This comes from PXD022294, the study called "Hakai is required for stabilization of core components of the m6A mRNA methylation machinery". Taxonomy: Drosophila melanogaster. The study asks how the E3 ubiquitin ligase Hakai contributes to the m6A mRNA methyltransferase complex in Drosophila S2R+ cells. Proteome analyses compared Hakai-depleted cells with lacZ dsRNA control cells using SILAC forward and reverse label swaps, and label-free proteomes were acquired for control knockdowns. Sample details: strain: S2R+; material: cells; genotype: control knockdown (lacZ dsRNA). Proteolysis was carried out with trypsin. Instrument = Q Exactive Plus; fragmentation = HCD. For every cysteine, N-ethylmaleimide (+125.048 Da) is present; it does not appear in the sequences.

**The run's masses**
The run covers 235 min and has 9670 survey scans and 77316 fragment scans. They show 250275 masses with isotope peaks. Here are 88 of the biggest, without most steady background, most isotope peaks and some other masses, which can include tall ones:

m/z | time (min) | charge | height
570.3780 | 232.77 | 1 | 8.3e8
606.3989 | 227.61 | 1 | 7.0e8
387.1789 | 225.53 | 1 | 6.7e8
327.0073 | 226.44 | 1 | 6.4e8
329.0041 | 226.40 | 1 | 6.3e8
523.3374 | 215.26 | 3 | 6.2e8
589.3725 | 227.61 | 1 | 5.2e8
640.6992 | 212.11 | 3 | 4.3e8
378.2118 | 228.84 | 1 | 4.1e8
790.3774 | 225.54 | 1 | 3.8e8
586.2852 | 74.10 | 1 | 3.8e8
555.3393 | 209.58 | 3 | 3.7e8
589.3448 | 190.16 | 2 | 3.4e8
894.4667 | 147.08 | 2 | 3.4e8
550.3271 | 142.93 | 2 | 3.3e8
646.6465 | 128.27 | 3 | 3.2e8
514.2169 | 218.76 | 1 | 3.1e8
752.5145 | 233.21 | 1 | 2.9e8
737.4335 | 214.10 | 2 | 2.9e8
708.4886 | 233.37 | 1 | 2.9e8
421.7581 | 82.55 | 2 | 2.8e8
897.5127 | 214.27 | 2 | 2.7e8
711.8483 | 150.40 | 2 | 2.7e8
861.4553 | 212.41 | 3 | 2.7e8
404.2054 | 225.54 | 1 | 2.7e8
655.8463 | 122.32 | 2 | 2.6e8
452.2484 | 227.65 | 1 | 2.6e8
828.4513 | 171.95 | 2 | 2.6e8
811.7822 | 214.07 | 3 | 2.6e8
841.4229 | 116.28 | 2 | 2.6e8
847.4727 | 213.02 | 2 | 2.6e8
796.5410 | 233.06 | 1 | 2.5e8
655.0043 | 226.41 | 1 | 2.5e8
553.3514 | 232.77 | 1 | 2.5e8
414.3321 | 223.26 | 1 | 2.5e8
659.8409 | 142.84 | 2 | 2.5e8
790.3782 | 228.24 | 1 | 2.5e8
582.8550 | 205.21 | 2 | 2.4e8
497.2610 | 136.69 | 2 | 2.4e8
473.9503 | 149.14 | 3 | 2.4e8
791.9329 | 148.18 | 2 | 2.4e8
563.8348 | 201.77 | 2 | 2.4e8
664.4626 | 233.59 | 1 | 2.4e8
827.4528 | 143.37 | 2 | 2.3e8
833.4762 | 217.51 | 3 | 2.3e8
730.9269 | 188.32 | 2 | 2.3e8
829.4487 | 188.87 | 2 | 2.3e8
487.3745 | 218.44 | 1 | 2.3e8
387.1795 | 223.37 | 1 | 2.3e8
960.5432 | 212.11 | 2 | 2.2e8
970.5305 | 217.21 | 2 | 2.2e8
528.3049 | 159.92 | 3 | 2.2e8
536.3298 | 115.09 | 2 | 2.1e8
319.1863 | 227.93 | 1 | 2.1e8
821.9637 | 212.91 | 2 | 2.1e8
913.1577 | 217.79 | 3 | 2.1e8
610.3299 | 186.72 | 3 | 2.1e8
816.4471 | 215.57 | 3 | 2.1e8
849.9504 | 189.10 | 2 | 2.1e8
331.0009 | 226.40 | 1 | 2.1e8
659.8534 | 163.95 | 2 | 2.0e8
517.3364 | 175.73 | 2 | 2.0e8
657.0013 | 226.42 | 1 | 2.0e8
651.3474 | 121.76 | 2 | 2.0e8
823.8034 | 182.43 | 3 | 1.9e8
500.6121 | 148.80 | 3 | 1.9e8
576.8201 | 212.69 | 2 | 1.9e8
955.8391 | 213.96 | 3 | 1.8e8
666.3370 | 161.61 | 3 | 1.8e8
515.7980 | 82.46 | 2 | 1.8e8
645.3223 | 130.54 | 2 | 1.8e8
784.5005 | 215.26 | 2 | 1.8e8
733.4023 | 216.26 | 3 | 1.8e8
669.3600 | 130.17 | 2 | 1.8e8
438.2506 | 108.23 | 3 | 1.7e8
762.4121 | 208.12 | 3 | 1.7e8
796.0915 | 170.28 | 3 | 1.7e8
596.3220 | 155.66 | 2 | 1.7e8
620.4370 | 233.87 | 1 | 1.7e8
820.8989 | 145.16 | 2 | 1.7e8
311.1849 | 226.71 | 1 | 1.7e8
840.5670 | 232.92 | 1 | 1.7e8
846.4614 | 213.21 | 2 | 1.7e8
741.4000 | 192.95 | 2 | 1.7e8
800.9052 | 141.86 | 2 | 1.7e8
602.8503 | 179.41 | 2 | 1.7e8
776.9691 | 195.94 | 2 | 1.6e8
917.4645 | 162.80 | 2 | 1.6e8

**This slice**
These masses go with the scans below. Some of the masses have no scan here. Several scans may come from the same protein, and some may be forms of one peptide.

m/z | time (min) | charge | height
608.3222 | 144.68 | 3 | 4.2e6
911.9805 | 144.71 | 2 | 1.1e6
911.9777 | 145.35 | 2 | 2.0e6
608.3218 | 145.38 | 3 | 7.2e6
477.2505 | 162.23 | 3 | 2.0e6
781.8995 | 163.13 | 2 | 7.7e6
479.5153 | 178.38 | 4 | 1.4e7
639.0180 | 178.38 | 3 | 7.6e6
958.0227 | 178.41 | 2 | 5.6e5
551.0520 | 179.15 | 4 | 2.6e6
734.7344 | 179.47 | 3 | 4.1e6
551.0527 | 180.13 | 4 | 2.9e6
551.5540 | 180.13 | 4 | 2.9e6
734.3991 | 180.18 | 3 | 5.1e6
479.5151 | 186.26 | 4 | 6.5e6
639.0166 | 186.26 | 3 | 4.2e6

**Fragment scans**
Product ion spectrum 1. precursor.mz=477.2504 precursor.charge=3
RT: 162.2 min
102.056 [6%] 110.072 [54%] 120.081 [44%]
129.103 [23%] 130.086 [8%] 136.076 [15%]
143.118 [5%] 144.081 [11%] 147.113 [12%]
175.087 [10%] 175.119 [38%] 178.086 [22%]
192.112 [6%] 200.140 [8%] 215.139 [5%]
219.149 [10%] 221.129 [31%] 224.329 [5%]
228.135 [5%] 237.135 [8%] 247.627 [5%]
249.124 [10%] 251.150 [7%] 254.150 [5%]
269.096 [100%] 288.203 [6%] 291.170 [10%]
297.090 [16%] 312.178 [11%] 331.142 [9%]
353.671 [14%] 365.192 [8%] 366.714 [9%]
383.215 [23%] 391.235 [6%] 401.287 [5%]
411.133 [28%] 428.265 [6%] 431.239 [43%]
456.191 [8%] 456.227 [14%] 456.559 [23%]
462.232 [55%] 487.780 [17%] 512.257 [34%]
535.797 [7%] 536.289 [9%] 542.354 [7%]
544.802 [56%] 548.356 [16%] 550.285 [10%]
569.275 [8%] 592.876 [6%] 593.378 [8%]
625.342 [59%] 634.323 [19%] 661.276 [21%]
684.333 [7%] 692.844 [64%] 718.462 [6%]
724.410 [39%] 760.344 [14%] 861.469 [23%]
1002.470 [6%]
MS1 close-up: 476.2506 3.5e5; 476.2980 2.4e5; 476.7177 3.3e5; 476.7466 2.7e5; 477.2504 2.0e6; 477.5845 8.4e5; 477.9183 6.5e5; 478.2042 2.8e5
Proposed peptides:
1. CLNLHVLEAHR	99%
Assignments: y_1 at 175.12, y_2 at 312.18, y_3 at 383.22, y_3^2+ at 192.11, y_4 at 512.26, y_5 at 625.34, y_6 at 724.41, y_7 at 861.47, y_7^2+ at 431.24, y_8^2+ at 487.78, y_9^2+ at 544.80, b_3 at 456.19, b_4 at 569.28, b_5^2+ at 353.67, y_4-H2O^2+ at 247.63, y_9-H2O^2+ at 535.80, y_9-NH3^2+ at 536.29, internal-NLH at 365.19, E immonium at 102.06, H immonium at 110.07

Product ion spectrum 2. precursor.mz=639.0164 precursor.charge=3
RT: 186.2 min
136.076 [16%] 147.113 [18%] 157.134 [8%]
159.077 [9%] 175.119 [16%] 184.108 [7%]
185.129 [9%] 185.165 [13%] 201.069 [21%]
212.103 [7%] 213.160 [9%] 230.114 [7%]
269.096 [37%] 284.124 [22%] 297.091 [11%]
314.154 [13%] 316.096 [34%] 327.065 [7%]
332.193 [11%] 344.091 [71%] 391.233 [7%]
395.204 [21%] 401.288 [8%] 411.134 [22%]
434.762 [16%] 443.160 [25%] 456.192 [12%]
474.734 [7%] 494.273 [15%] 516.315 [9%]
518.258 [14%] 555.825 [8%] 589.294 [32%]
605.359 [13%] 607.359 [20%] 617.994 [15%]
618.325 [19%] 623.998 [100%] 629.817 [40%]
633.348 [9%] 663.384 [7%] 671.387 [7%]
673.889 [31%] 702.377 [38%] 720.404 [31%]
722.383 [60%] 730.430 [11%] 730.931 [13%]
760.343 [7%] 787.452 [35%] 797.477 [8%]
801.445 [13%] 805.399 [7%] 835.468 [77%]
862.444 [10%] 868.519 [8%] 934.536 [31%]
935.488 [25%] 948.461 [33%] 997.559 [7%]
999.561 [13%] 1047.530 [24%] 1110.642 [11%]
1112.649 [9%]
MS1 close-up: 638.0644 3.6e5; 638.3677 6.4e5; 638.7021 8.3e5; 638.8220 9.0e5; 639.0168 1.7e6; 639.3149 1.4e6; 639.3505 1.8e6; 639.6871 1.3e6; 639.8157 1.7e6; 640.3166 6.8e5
Against scan 1, this peptide measures about 485.30 Da heavier. The peaks in common include that scan's b_3. Shifted by that mass, divided by the ion's charge: scan 1's y_2 to 797.48 (y_6 here), y_3 to 868.52 (y_7 here), y_3^2+ to 434.76 (y_7^2+ here), y_4 to 997.56 (y_8 here), y_5 to 1110.64 (y_9 here).
Proposed peptides:
1. CLNLHVLEAHRLPFK	99%
Assignments: y_1 at 147.11, y_3 at 391.23, y_6 at 797.48, y_7 at 868.52, y_7^2+ at 434.76, y_8 at 997.56, y_9 at 1110.64, y_9^2+ at 555.83, y_10^2+ at 605.36, y_11^2+ at 673.89, y_12^2+ at 730.43, y_13^2+ at 787.45, b_3 at 456.19, b_6 at 805.40, b_8 at 1047.53, a_1 at 201.07, a_2 at 314.15, parent-NH3^3+ at 633.35, y_12^2+ isotope at 730.93
Further peaks fit a co-eluting peptide: APFKNLIASGLVLAADGQK (3+, m/z 638.37): y_3 at 332.19, y_5 at 518.26, y_6 at 589.29, b_6 at 671.39, y_7 at 702.38, y_8 at 801.45, b_10 at 999.56, b_11 at 1112.65

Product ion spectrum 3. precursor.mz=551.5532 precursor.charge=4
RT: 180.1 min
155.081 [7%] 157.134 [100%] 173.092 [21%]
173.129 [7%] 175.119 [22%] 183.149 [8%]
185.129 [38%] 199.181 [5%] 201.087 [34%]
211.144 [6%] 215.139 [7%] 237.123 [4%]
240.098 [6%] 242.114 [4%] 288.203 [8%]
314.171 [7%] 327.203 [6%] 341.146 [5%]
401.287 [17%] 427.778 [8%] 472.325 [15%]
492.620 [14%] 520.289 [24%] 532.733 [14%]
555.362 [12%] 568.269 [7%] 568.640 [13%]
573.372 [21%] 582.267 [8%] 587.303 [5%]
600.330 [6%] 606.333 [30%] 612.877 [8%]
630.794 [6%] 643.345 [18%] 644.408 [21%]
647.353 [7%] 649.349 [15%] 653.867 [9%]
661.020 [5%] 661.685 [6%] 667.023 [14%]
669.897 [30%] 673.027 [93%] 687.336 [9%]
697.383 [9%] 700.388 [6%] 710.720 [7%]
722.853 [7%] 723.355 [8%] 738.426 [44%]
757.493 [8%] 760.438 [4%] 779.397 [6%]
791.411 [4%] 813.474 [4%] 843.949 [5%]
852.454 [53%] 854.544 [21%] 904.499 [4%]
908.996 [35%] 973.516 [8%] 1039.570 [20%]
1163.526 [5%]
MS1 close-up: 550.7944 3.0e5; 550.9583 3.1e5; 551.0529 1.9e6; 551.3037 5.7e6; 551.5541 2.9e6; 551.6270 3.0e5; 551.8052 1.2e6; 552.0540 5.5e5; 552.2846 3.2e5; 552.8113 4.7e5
Proposed peptides:
1. ALAELCHNDRVPLATALLR selected as M+2	99%
Assignments: y_1 at 175.12, y_2 at 288.20, y_3 at 401.29, y_4 at 472.33, y_5 at 573.37, y_6 at 644.41, y_7 at 757.49, y_8 at 854.54, y_8^2+ at 427.78, y_10^2+ at 555.36, y_11^2+ at 612.88, y_12^2+ at 669.90, y_13^2+ at 738.43, y_13^3+ at 492.62, y_14^2+ at 852.45, y_14^3+ at 568.64, y_15^2+ at 909.00, y_15^3+ at 606.33, y_16^2+ at 973.52, y_16^3+ at 649.35, y_17^3+ at 673.03, y_18^3+ at 710.72, b_2 at 185.13, b_12^2+ at 722.85, b_13^2+ at 779.40, y_14-NH3^2+ at 843.95, a_2 at 157.13, internal-AT-H2O at 155.08, internal-AT at 173.09, internal-PL-CO at 183.15, internal-AE at 201.09, internal-PL at 211.14, internal-LAE at 314.17, b_12^2+ isotope at 723.36

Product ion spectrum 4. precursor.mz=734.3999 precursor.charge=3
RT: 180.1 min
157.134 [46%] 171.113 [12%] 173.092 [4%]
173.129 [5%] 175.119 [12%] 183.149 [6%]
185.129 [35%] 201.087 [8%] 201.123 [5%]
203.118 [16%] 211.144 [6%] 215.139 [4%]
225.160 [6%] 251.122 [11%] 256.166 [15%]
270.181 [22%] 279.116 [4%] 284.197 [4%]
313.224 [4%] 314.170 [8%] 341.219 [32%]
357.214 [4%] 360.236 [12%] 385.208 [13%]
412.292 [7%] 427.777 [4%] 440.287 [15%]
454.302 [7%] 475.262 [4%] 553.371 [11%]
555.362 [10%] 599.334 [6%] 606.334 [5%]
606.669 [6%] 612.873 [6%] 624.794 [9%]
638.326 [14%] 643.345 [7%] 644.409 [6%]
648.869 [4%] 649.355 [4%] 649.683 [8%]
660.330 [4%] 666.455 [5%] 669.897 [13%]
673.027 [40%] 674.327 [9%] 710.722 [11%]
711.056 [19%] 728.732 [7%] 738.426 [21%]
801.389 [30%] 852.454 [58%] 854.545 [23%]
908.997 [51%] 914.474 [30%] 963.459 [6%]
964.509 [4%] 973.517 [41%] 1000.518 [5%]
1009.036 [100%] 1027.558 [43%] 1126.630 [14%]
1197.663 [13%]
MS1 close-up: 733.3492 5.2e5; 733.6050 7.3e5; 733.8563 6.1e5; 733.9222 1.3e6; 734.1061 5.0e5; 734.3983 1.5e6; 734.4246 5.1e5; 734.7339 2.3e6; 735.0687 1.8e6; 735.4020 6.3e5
Proposed peptides:
1. ALAELCHNDRVPLATALLR	99%
Assignments: y_1 at 175.12, y_6 at 644.41, y_8 at 854.55, y_8^2+ at 427.78, y_10^2+ at 555.36, y_11^2+ at 612.87, y_12^2+ at 669.90, y_13^2+ at 738.43, y_14^2+ at 852.45, y_15^2+ at 909.00, y_16^2+ at 973.52, y_17^2+ at 1009.04, y_17^3+ at 673.03, y_18^3+ at 710.72, b_2 at 185.13, b_3 at 256.17, b_4 at 385.21, b_10^2+ at 624.79, b_11^2+ at 674.33, y_16-H2O^2+ at 964.51, y_17-NH3^2+ at 1000.52, a_2 at 157.13, a_4 at 357.21, parent-NH3^3+ at 728.73, internal-AT at 173.09, internal-PL-CO at 183.15, internal-AE at 201.09, internal-PL at 211.14, internal-LAE at 314.17, y_18^3+ isotope at 711.06

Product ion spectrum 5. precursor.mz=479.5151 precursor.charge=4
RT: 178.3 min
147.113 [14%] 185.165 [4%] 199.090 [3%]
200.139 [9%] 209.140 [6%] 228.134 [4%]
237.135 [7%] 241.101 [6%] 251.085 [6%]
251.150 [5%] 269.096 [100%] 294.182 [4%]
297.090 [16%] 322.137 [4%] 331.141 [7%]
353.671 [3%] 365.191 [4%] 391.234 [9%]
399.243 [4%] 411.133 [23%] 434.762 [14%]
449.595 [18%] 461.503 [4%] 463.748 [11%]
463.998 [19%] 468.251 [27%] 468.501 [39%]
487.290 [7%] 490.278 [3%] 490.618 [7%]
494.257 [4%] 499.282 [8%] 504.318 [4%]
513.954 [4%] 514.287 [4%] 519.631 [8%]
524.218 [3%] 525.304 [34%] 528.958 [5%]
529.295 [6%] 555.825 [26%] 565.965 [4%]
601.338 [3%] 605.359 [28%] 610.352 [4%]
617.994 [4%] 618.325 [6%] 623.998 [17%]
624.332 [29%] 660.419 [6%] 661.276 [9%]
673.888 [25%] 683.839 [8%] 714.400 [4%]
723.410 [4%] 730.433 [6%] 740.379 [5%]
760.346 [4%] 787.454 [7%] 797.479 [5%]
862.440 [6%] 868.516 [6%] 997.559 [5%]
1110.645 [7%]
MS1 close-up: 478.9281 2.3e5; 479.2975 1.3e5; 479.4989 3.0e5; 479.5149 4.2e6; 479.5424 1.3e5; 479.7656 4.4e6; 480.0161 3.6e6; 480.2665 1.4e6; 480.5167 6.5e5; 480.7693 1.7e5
Same neutral mass as scan 2, in a different charge state, but 8 min earlier. Shared peaks include that scan's y_7^2+, y_8, y_9, y_9^2+, y_10^2+, y_11^2+, y_12^2+ and y_13^2+.
Proposed peptides:
1. CLNLHVLEAHRLPFK	99%
Assignments: y_1 at 147.11, y_2 at 294.18, y_3 at 391.23, y_4 at 504.32, y_5 at 660.42, y_6 at 797.48, y_6^2+ at 399.24, y_7 at 868.52, y_7^2+ at 434.76, y_8 at 997.56, y_8^2+ at 499.28, y_9 at 1110.65, y_9^2+ at 555.83, y_10^2+ at 605.36, y_11^2+ at 673.89, y_11^3+ at 449.60, y_12^2+ at 730.43, y_12^3+ at 487.29, y_13^2+ at 787.45, y_13^3+ at 525.30, b_5^2+ at 353.67, y_8-H2O^2+ at 490.28, internal-NLH at 365.19

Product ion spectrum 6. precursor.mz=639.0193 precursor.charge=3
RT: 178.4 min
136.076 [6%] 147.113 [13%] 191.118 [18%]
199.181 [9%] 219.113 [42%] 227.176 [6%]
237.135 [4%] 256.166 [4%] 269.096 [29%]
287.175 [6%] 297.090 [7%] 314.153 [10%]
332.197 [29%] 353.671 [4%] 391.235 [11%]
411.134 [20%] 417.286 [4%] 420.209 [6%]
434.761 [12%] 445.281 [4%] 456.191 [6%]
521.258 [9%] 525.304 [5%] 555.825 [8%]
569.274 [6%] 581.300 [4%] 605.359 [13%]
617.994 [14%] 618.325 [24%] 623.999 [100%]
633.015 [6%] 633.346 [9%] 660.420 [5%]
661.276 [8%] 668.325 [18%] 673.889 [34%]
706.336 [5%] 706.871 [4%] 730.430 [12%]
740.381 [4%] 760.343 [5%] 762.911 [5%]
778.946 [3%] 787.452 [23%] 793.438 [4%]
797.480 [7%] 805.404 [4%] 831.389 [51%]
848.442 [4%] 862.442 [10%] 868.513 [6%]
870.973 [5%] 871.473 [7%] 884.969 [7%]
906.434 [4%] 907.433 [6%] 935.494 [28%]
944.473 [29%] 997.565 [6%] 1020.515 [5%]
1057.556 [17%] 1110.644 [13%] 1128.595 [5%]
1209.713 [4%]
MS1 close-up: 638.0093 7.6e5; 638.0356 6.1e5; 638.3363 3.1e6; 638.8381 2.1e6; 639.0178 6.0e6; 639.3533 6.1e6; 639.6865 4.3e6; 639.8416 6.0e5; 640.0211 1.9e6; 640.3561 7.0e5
Same neutral mass as scan 5, in a different charge state and at about the same time. Shared peaks include scan 5's y_8, y_9, y_9^2+, y_10^2+, y_11^2+, y_12^2+, y_13^2+ and y_13^3+.
Proposed peptides:
1. CLNLHVLEAHRLPFK	99%
Assignments: y_1 at 147.11, y_3 at 391.24, y_5 at 660.42, y_6 at 797.48, y_7 at 868.51, y_7^2+ at 434.76, y_8 at 997.57, y_9 at 1110.64, y_9^2+ at 555.83, y_10 at 1209.71, y_10^2+ at 605.36, y_11^2+ at 673.89, y_12^2+ at 730.43, y_13^2+ at 787.45, y_13^3+ at 525.30, b_3 at 456.19, b_4 at 569.27, b_5 at 706.34, b_5^2+ at 353.67, b_6 at 805.40, b_12^2+ at 762.91, b_14^2+ at 884.97, y_13-NH3^2+ at 778.95, a_2 at 314.15, parent-H2O^3+ at 633.02, parent-NH3^3+ at 633.35

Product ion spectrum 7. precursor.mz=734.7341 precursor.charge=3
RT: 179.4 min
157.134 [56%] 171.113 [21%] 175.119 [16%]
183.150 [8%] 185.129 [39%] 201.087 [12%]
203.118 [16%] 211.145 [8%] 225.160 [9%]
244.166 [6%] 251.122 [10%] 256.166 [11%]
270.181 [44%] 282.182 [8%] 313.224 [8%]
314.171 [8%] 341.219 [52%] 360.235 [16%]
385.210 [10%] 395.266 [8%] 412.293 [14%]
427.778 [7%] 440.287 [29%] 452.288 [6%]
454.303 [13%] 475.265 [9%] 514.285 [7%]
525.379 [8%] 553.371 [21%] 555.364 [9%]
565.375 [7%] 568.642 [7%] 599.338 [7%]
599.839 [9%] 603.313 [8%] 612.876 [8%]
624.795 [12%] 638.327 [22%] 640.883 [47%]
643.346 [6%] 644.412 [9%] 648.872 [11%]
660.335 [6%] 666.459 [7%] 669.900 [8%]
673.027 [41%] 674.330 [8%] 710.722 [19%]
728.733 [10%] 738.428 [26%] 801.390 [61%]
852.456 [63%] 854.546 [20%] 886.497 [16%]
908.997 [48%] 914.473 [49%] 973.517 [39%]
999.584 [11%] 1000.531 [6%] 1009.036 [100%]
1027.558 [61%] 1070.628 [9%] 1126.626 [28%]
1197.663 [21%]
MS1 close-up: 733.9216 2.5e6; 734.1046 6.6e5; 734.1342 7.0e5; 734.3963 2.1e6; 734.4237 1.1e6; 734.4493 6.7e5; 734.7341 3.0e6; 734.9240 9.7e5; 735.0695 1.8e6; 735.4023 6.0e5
Proposed peptides:
1. ALAELCHNDRVPLATALLR selected as M+1	99%
Assignments: y_1 at 175.12, y_6 at 644.41, y_8 at 854.55, y_8^2+ at 427.78, y_10^2+ at 555.36, y_11^2+ at 612.88, y_12^2+ at 669.90, y_13^2+ at 738.43, y_14^2+ at 852.46, y_15^2+ at 909.00, y_16^2+ at 973.52, y_17^2+ at 1009.04, y_17^3+ at 673.03, y_18^3+ at 710.72, b_2 at 185.13, b_3 at 256.17, b_4 at 385.21, b_10^2+ at 624.80, b_11^2+ at 674.33, y_17-NH3^2+ at 1000.53, a_2 at 157.13, parent-NH3^3+ at 728.73, internal-PLA at 282.18, internal-LAE at 314.17

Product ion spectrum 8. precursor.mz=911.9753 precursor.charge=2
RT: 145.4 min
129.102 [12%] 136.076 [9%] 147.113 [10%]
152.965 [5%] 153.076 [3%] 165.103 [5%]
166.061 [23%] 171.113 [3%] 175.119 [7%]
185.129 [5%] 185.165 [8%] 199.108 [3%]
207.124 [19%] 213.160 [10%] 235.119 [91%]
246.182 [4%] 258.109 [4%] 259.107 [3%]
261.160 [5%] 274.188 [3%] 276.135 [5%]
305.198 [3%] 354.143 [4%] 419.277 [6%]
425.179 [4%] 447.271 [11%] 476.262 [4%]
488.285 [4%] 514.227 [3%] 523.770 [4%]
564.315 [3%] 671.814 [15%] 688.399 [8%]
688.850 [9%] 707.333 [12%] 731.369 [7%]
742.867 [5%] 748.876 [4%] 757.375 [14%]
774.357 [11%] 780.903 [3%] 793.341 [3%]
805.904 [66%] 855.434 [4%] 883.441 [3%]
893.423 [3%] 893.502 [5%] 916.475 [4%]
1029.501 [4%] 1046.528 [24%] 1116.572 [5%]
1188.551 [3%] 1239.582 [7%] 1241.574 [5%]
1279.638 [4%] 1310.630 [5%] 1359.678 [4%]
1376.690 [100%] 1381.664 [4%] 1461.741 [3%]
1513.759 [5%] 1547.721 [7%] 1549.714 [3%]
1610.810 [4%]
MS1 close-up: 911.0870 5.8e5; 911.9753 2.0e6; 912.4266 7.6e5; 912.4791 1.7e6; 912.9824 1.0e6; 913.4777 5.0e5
Proposed peptides:
1. LVPHPYCSISLNQVK	99%
Assignments: y_1 at 147.11, y_2 at 246.18, y_4 at 488.29, y_6 at 688.40, y_9 at 1116.57, y_10 at 1279.64, y_11 at 1376.69, y_11^2+ at 688.85, y_12 at 1513.76, y_12^2+ at 757.38, y_13 at 1610.81, y_13^2+ at 805.90, y_14^2+ at 855.43, b_2 at 213.16, b_4 at 447.27, y_1-H2O at 129.10, a_2 at 185.17, a_4 at 419.28, internal-PH-CO at 207.12, internal-PH at 235.12, Y immonium at 136.08

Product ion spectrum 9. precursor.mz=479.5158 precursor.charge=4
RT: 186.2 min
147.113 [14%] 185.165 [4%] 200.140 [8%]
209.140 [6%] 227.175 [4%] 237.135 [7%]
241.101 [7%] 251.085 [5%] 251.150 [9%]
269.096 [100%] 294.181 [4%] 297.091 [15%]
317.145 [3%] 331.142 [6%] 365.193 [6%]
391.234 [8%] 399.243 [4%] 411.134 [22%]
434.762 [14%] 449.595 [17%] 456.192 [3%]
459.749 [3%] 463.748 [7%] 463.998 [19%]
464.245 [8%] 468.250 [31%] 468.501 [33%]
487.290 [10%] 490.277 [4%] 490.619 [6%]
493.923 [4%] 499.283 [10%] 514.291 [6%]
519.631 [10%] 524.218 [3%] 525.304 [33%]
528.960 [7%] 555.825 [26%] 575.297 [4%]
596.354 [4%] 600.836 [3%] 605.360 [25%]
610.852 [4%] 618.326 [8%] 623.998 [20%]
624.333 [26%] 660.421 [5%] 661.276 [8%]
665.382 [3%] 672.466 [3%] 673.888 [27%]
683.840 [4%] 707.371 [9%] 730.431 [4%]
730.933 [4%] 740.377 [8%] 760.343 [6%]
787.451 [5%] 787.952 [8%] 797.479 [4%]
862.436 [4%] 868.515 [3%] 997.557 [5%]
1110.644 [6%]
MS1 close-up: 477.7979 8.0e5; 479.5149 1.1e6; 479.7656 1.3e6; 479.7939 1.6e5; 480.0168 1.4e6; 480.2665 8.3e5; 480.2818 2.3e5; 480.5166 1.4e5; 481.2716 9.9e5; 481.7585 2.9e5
The same neutral mass as scan 6, at another charge, but 8 min later. Shared peaks include that scan's y_8, y_9, y_9^2+, y_10^2+, y_11^2+, y_12^2+, y_13^2+ and y_13^3+.
Proposed peptides:
1. CLNLHVLEAHRLPFK	99%
Assignments: y_1 at 147.11, y_2 at 294.18, y_3 at 391.23, y_5 at 660.42, y_6 at 797.48, y_6^2+ at 399.24, y_7 at 868.52, y_7^2+ at 434.76, y_8 at 997.56, y_8^2+ at 499.28, y_9 at 1110.64, y_9^2+ at 555.83, y_10^2+ at 605.36, y_11^2+ at 673.89, y_11^3+ at 449.60, y_12^2+ at 730.43, y_12^3+ at 487.29, y_13^2+ at 787.45, y_13^3+ at 525.30, b_3 at 456.19, b_7^2+ at 459.75, y_8-H2O^2+ at 490.28, y_10-H2O^2+ at 596.35, y_11-NH3^2+ at 665.38, internal-NLH at 365.19, y_12^2+ isotope at 730.93, y_13^2+ isotope at 787.95

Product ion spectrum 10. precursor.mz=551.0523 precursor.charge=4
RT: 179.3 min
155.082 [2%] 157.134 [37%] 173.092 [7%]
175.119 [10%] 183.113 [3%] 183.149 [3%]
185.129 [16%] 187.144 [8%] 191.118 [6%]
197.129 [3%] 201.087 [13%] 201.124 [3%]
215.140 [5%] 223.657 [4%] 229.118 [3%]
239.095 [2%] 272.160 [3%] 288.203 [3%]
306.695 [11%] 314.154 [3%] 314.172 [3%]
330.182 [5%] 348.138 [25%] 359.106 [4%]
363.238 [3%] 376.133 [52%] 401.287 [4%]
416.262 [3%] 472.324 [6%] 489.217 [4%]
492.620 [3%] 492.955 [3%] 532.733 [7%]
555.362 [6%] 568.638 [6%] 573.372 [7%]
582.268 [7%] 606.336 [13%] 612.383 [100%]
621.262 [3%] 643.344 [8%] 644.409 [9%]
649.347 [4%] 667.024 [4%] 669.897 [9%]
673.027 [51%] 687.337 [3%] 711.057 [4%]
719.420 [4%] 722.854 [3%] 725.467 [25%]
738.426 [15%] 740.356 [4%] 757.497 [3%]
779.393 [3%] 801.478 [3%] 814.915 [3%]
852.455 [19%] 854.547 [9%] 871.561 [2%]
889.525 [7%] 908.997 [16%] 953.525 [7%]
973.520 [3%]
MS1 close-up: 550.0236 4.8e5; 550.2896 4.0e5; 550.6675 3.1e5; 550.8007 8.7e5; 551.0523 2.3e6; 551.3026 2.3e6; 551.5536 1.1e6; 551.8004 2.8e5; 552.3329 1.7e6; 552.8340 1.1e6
The same neutral mass as scan 4, at another charge. Shared peaks include that scan's y_8, y_10^2+, y_12^2+, y_13^2+, y_14^2+, y_15^2+, y_16^2+ and y_17^3+.
Proposed peptides:
1. ALAELCHNDRVPLATALLR	99%
Assignments: y_1 at 175.12, y_2 at 288.20, y_3 at 401.29, y_4 at 472.32, y_5 at 573.37, y_6 at 644.41, y_7 at 757.50, y_8 at 854.55, y_10^2+ at 555.36, y_12^2+ at 669.90, y_13^2+ at 738.43, y_13^3+ at 492.62, y_14^2+ at 852.46, y_14^3+ at 568.64, y_15^2+ at 909.00, y_15^3+ at 606.34, y_16^2+ at 973.52, y_16^3+ at 649.35, y_17^3+ at 673.03, b_2 at 185.13, b_12^2+ at 722.85, b_13^2+ at 779.39, b_14^2+ at 814.92, a_2 at 157.13, internal-AT-H2O at 155.08, internal-AT at 173.09, internal-VP at 197.13, internal-AE at 201.09, internal-LAE at 314.17, y_13^3+ isotope at 492.96

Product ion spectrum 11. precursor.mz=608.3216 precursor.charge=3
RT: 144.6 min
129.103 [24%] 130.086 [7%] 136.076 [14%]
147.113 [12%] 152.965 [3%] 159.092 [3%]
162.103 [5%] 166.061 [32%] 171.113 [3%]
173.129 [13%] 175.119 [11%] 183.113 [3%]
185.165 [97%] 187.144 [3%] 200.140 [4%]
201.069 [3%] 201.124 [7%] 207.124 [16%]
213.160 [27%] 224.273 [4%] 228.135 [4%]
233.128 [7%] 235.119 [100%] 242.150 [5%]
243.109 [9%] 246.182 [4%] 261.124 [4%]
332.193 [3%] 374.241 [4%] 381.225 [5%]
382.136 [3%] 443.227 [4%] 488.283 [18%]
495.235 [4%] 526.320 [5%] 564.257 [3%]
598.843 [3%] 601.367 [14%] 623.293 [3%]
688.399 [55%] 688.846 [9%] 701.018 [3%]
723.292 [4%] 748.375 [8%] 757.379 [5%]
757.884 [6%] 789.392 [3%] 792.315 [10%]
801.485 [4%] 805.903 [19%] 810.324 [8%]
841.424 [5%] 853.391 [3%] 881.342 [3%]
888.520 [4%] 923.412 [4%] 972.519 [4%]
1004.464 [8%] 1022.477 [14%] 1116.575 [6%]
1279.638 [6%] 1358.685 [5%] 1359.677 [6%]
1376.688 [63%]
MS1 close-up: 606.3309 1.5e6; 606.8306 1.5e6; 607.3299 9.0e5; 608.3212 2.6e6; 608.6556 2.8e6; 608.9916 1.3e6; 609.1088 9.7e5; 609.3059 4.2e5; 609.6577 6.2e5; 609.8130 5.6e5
The same neutral mass as scan 8, at another charge. Recurring here: scan 8's y_4, y_6, y_9, y_10, y_11, y_11^2+, y_12^2+ and y_13^2+.
Proposed peptides:
1. LVPHPYCSISLNQVK	99%
Assignments: y_1 at 147.11, y_2 at 246.18, y_3 at 374.24, y_4 at 488.28, y_5 at 601.37, y_6 at 688.40, y_7 at 801.49, y_8 at 888.52, y_9 at 1116.58, y_10 at 1279.64, y_11 at 1376.69, y_11^2+ at 688.85, y_12^2+ at 757.38, y_13^2+ at 805.90, b_2 at 213.16, b_8 at 1022.48, b_13^2+ at 789.39, y_1-H2O at 129.10, y_1-NH3 at 130.09, y_11-H2O at 1358.69, y_12-H2O^2+ at 748.38, b_8-H2O at 1004.46, a_2 at 185.17, internal-SI-CO at 173.13, internal-SI-H2O at 183.11, internal-LN-CO at 200.14, internal-SI at 201.12, internal-PH-CO at 207.12, internal-LN at 228.14, internal-PY-CO at 233.13, internal-PH at 235.12, internal-NQ at 243.11, internal-PY at 261.12, internal-SLNQ at 443.23, internal-PHPY at 495.24, internal-PHPYC at 723.29, internal-PHPYCS at 810.32, Y immonium at 136.08, y_12^2+ isotope at 757.88, y_11-H2O isotope at 1359.68

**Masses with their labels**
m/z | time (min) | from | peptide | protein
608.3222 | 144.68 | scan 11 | LVPHPYCSISLNQVK | vap
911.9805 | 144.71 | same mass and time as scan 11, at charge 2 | LVPHPYCSISLNQVK | vap
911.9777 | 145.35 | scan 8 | LVPHPYCSISLNQVK | vap
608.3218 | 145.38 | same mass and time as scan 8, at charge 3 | LVPHPYCSISLNQVK | vap
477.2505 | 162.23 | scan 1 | CLNLHVLEAHR | vap
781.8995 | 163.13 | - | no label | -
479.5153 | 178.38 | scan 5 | CLNLHVLEAHRLPFK | vap
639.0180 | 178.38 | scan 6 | CLNLHVLEAHRLPFK | vap
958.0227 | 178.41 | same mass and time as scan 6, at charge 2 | CLNLHVLEAHRLPFK | vap
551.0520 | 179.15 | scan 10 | ALAELCHNDRVPLATALLR | vap
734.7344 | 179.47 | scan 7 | ALAELCHNDRVPLATALLR selected as M+1 | vap
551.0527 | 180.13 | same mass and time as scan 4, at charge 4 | ALAELCHNDRVPLATALLR | vap
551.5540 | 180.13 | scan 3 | ALAELCHNDRVPLATALLR selected as M+2 | vap
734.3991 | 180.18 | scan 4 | ALAELCHNDRVPLATALLR | vap
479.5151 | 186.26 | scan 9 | CLNLHVLEAHRLPFK | vap
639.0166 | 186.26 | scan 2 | CLNLHVLEAHRLPFK | vap

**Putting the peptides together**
- Scans 1, 2, 3, 4, 5, 6, 7, 8, 9, 10 and 11: 4 peptides of GH13542p (vap, Q8IR23). These scans cover residues 503-532 and 646-664 of its 954 residues.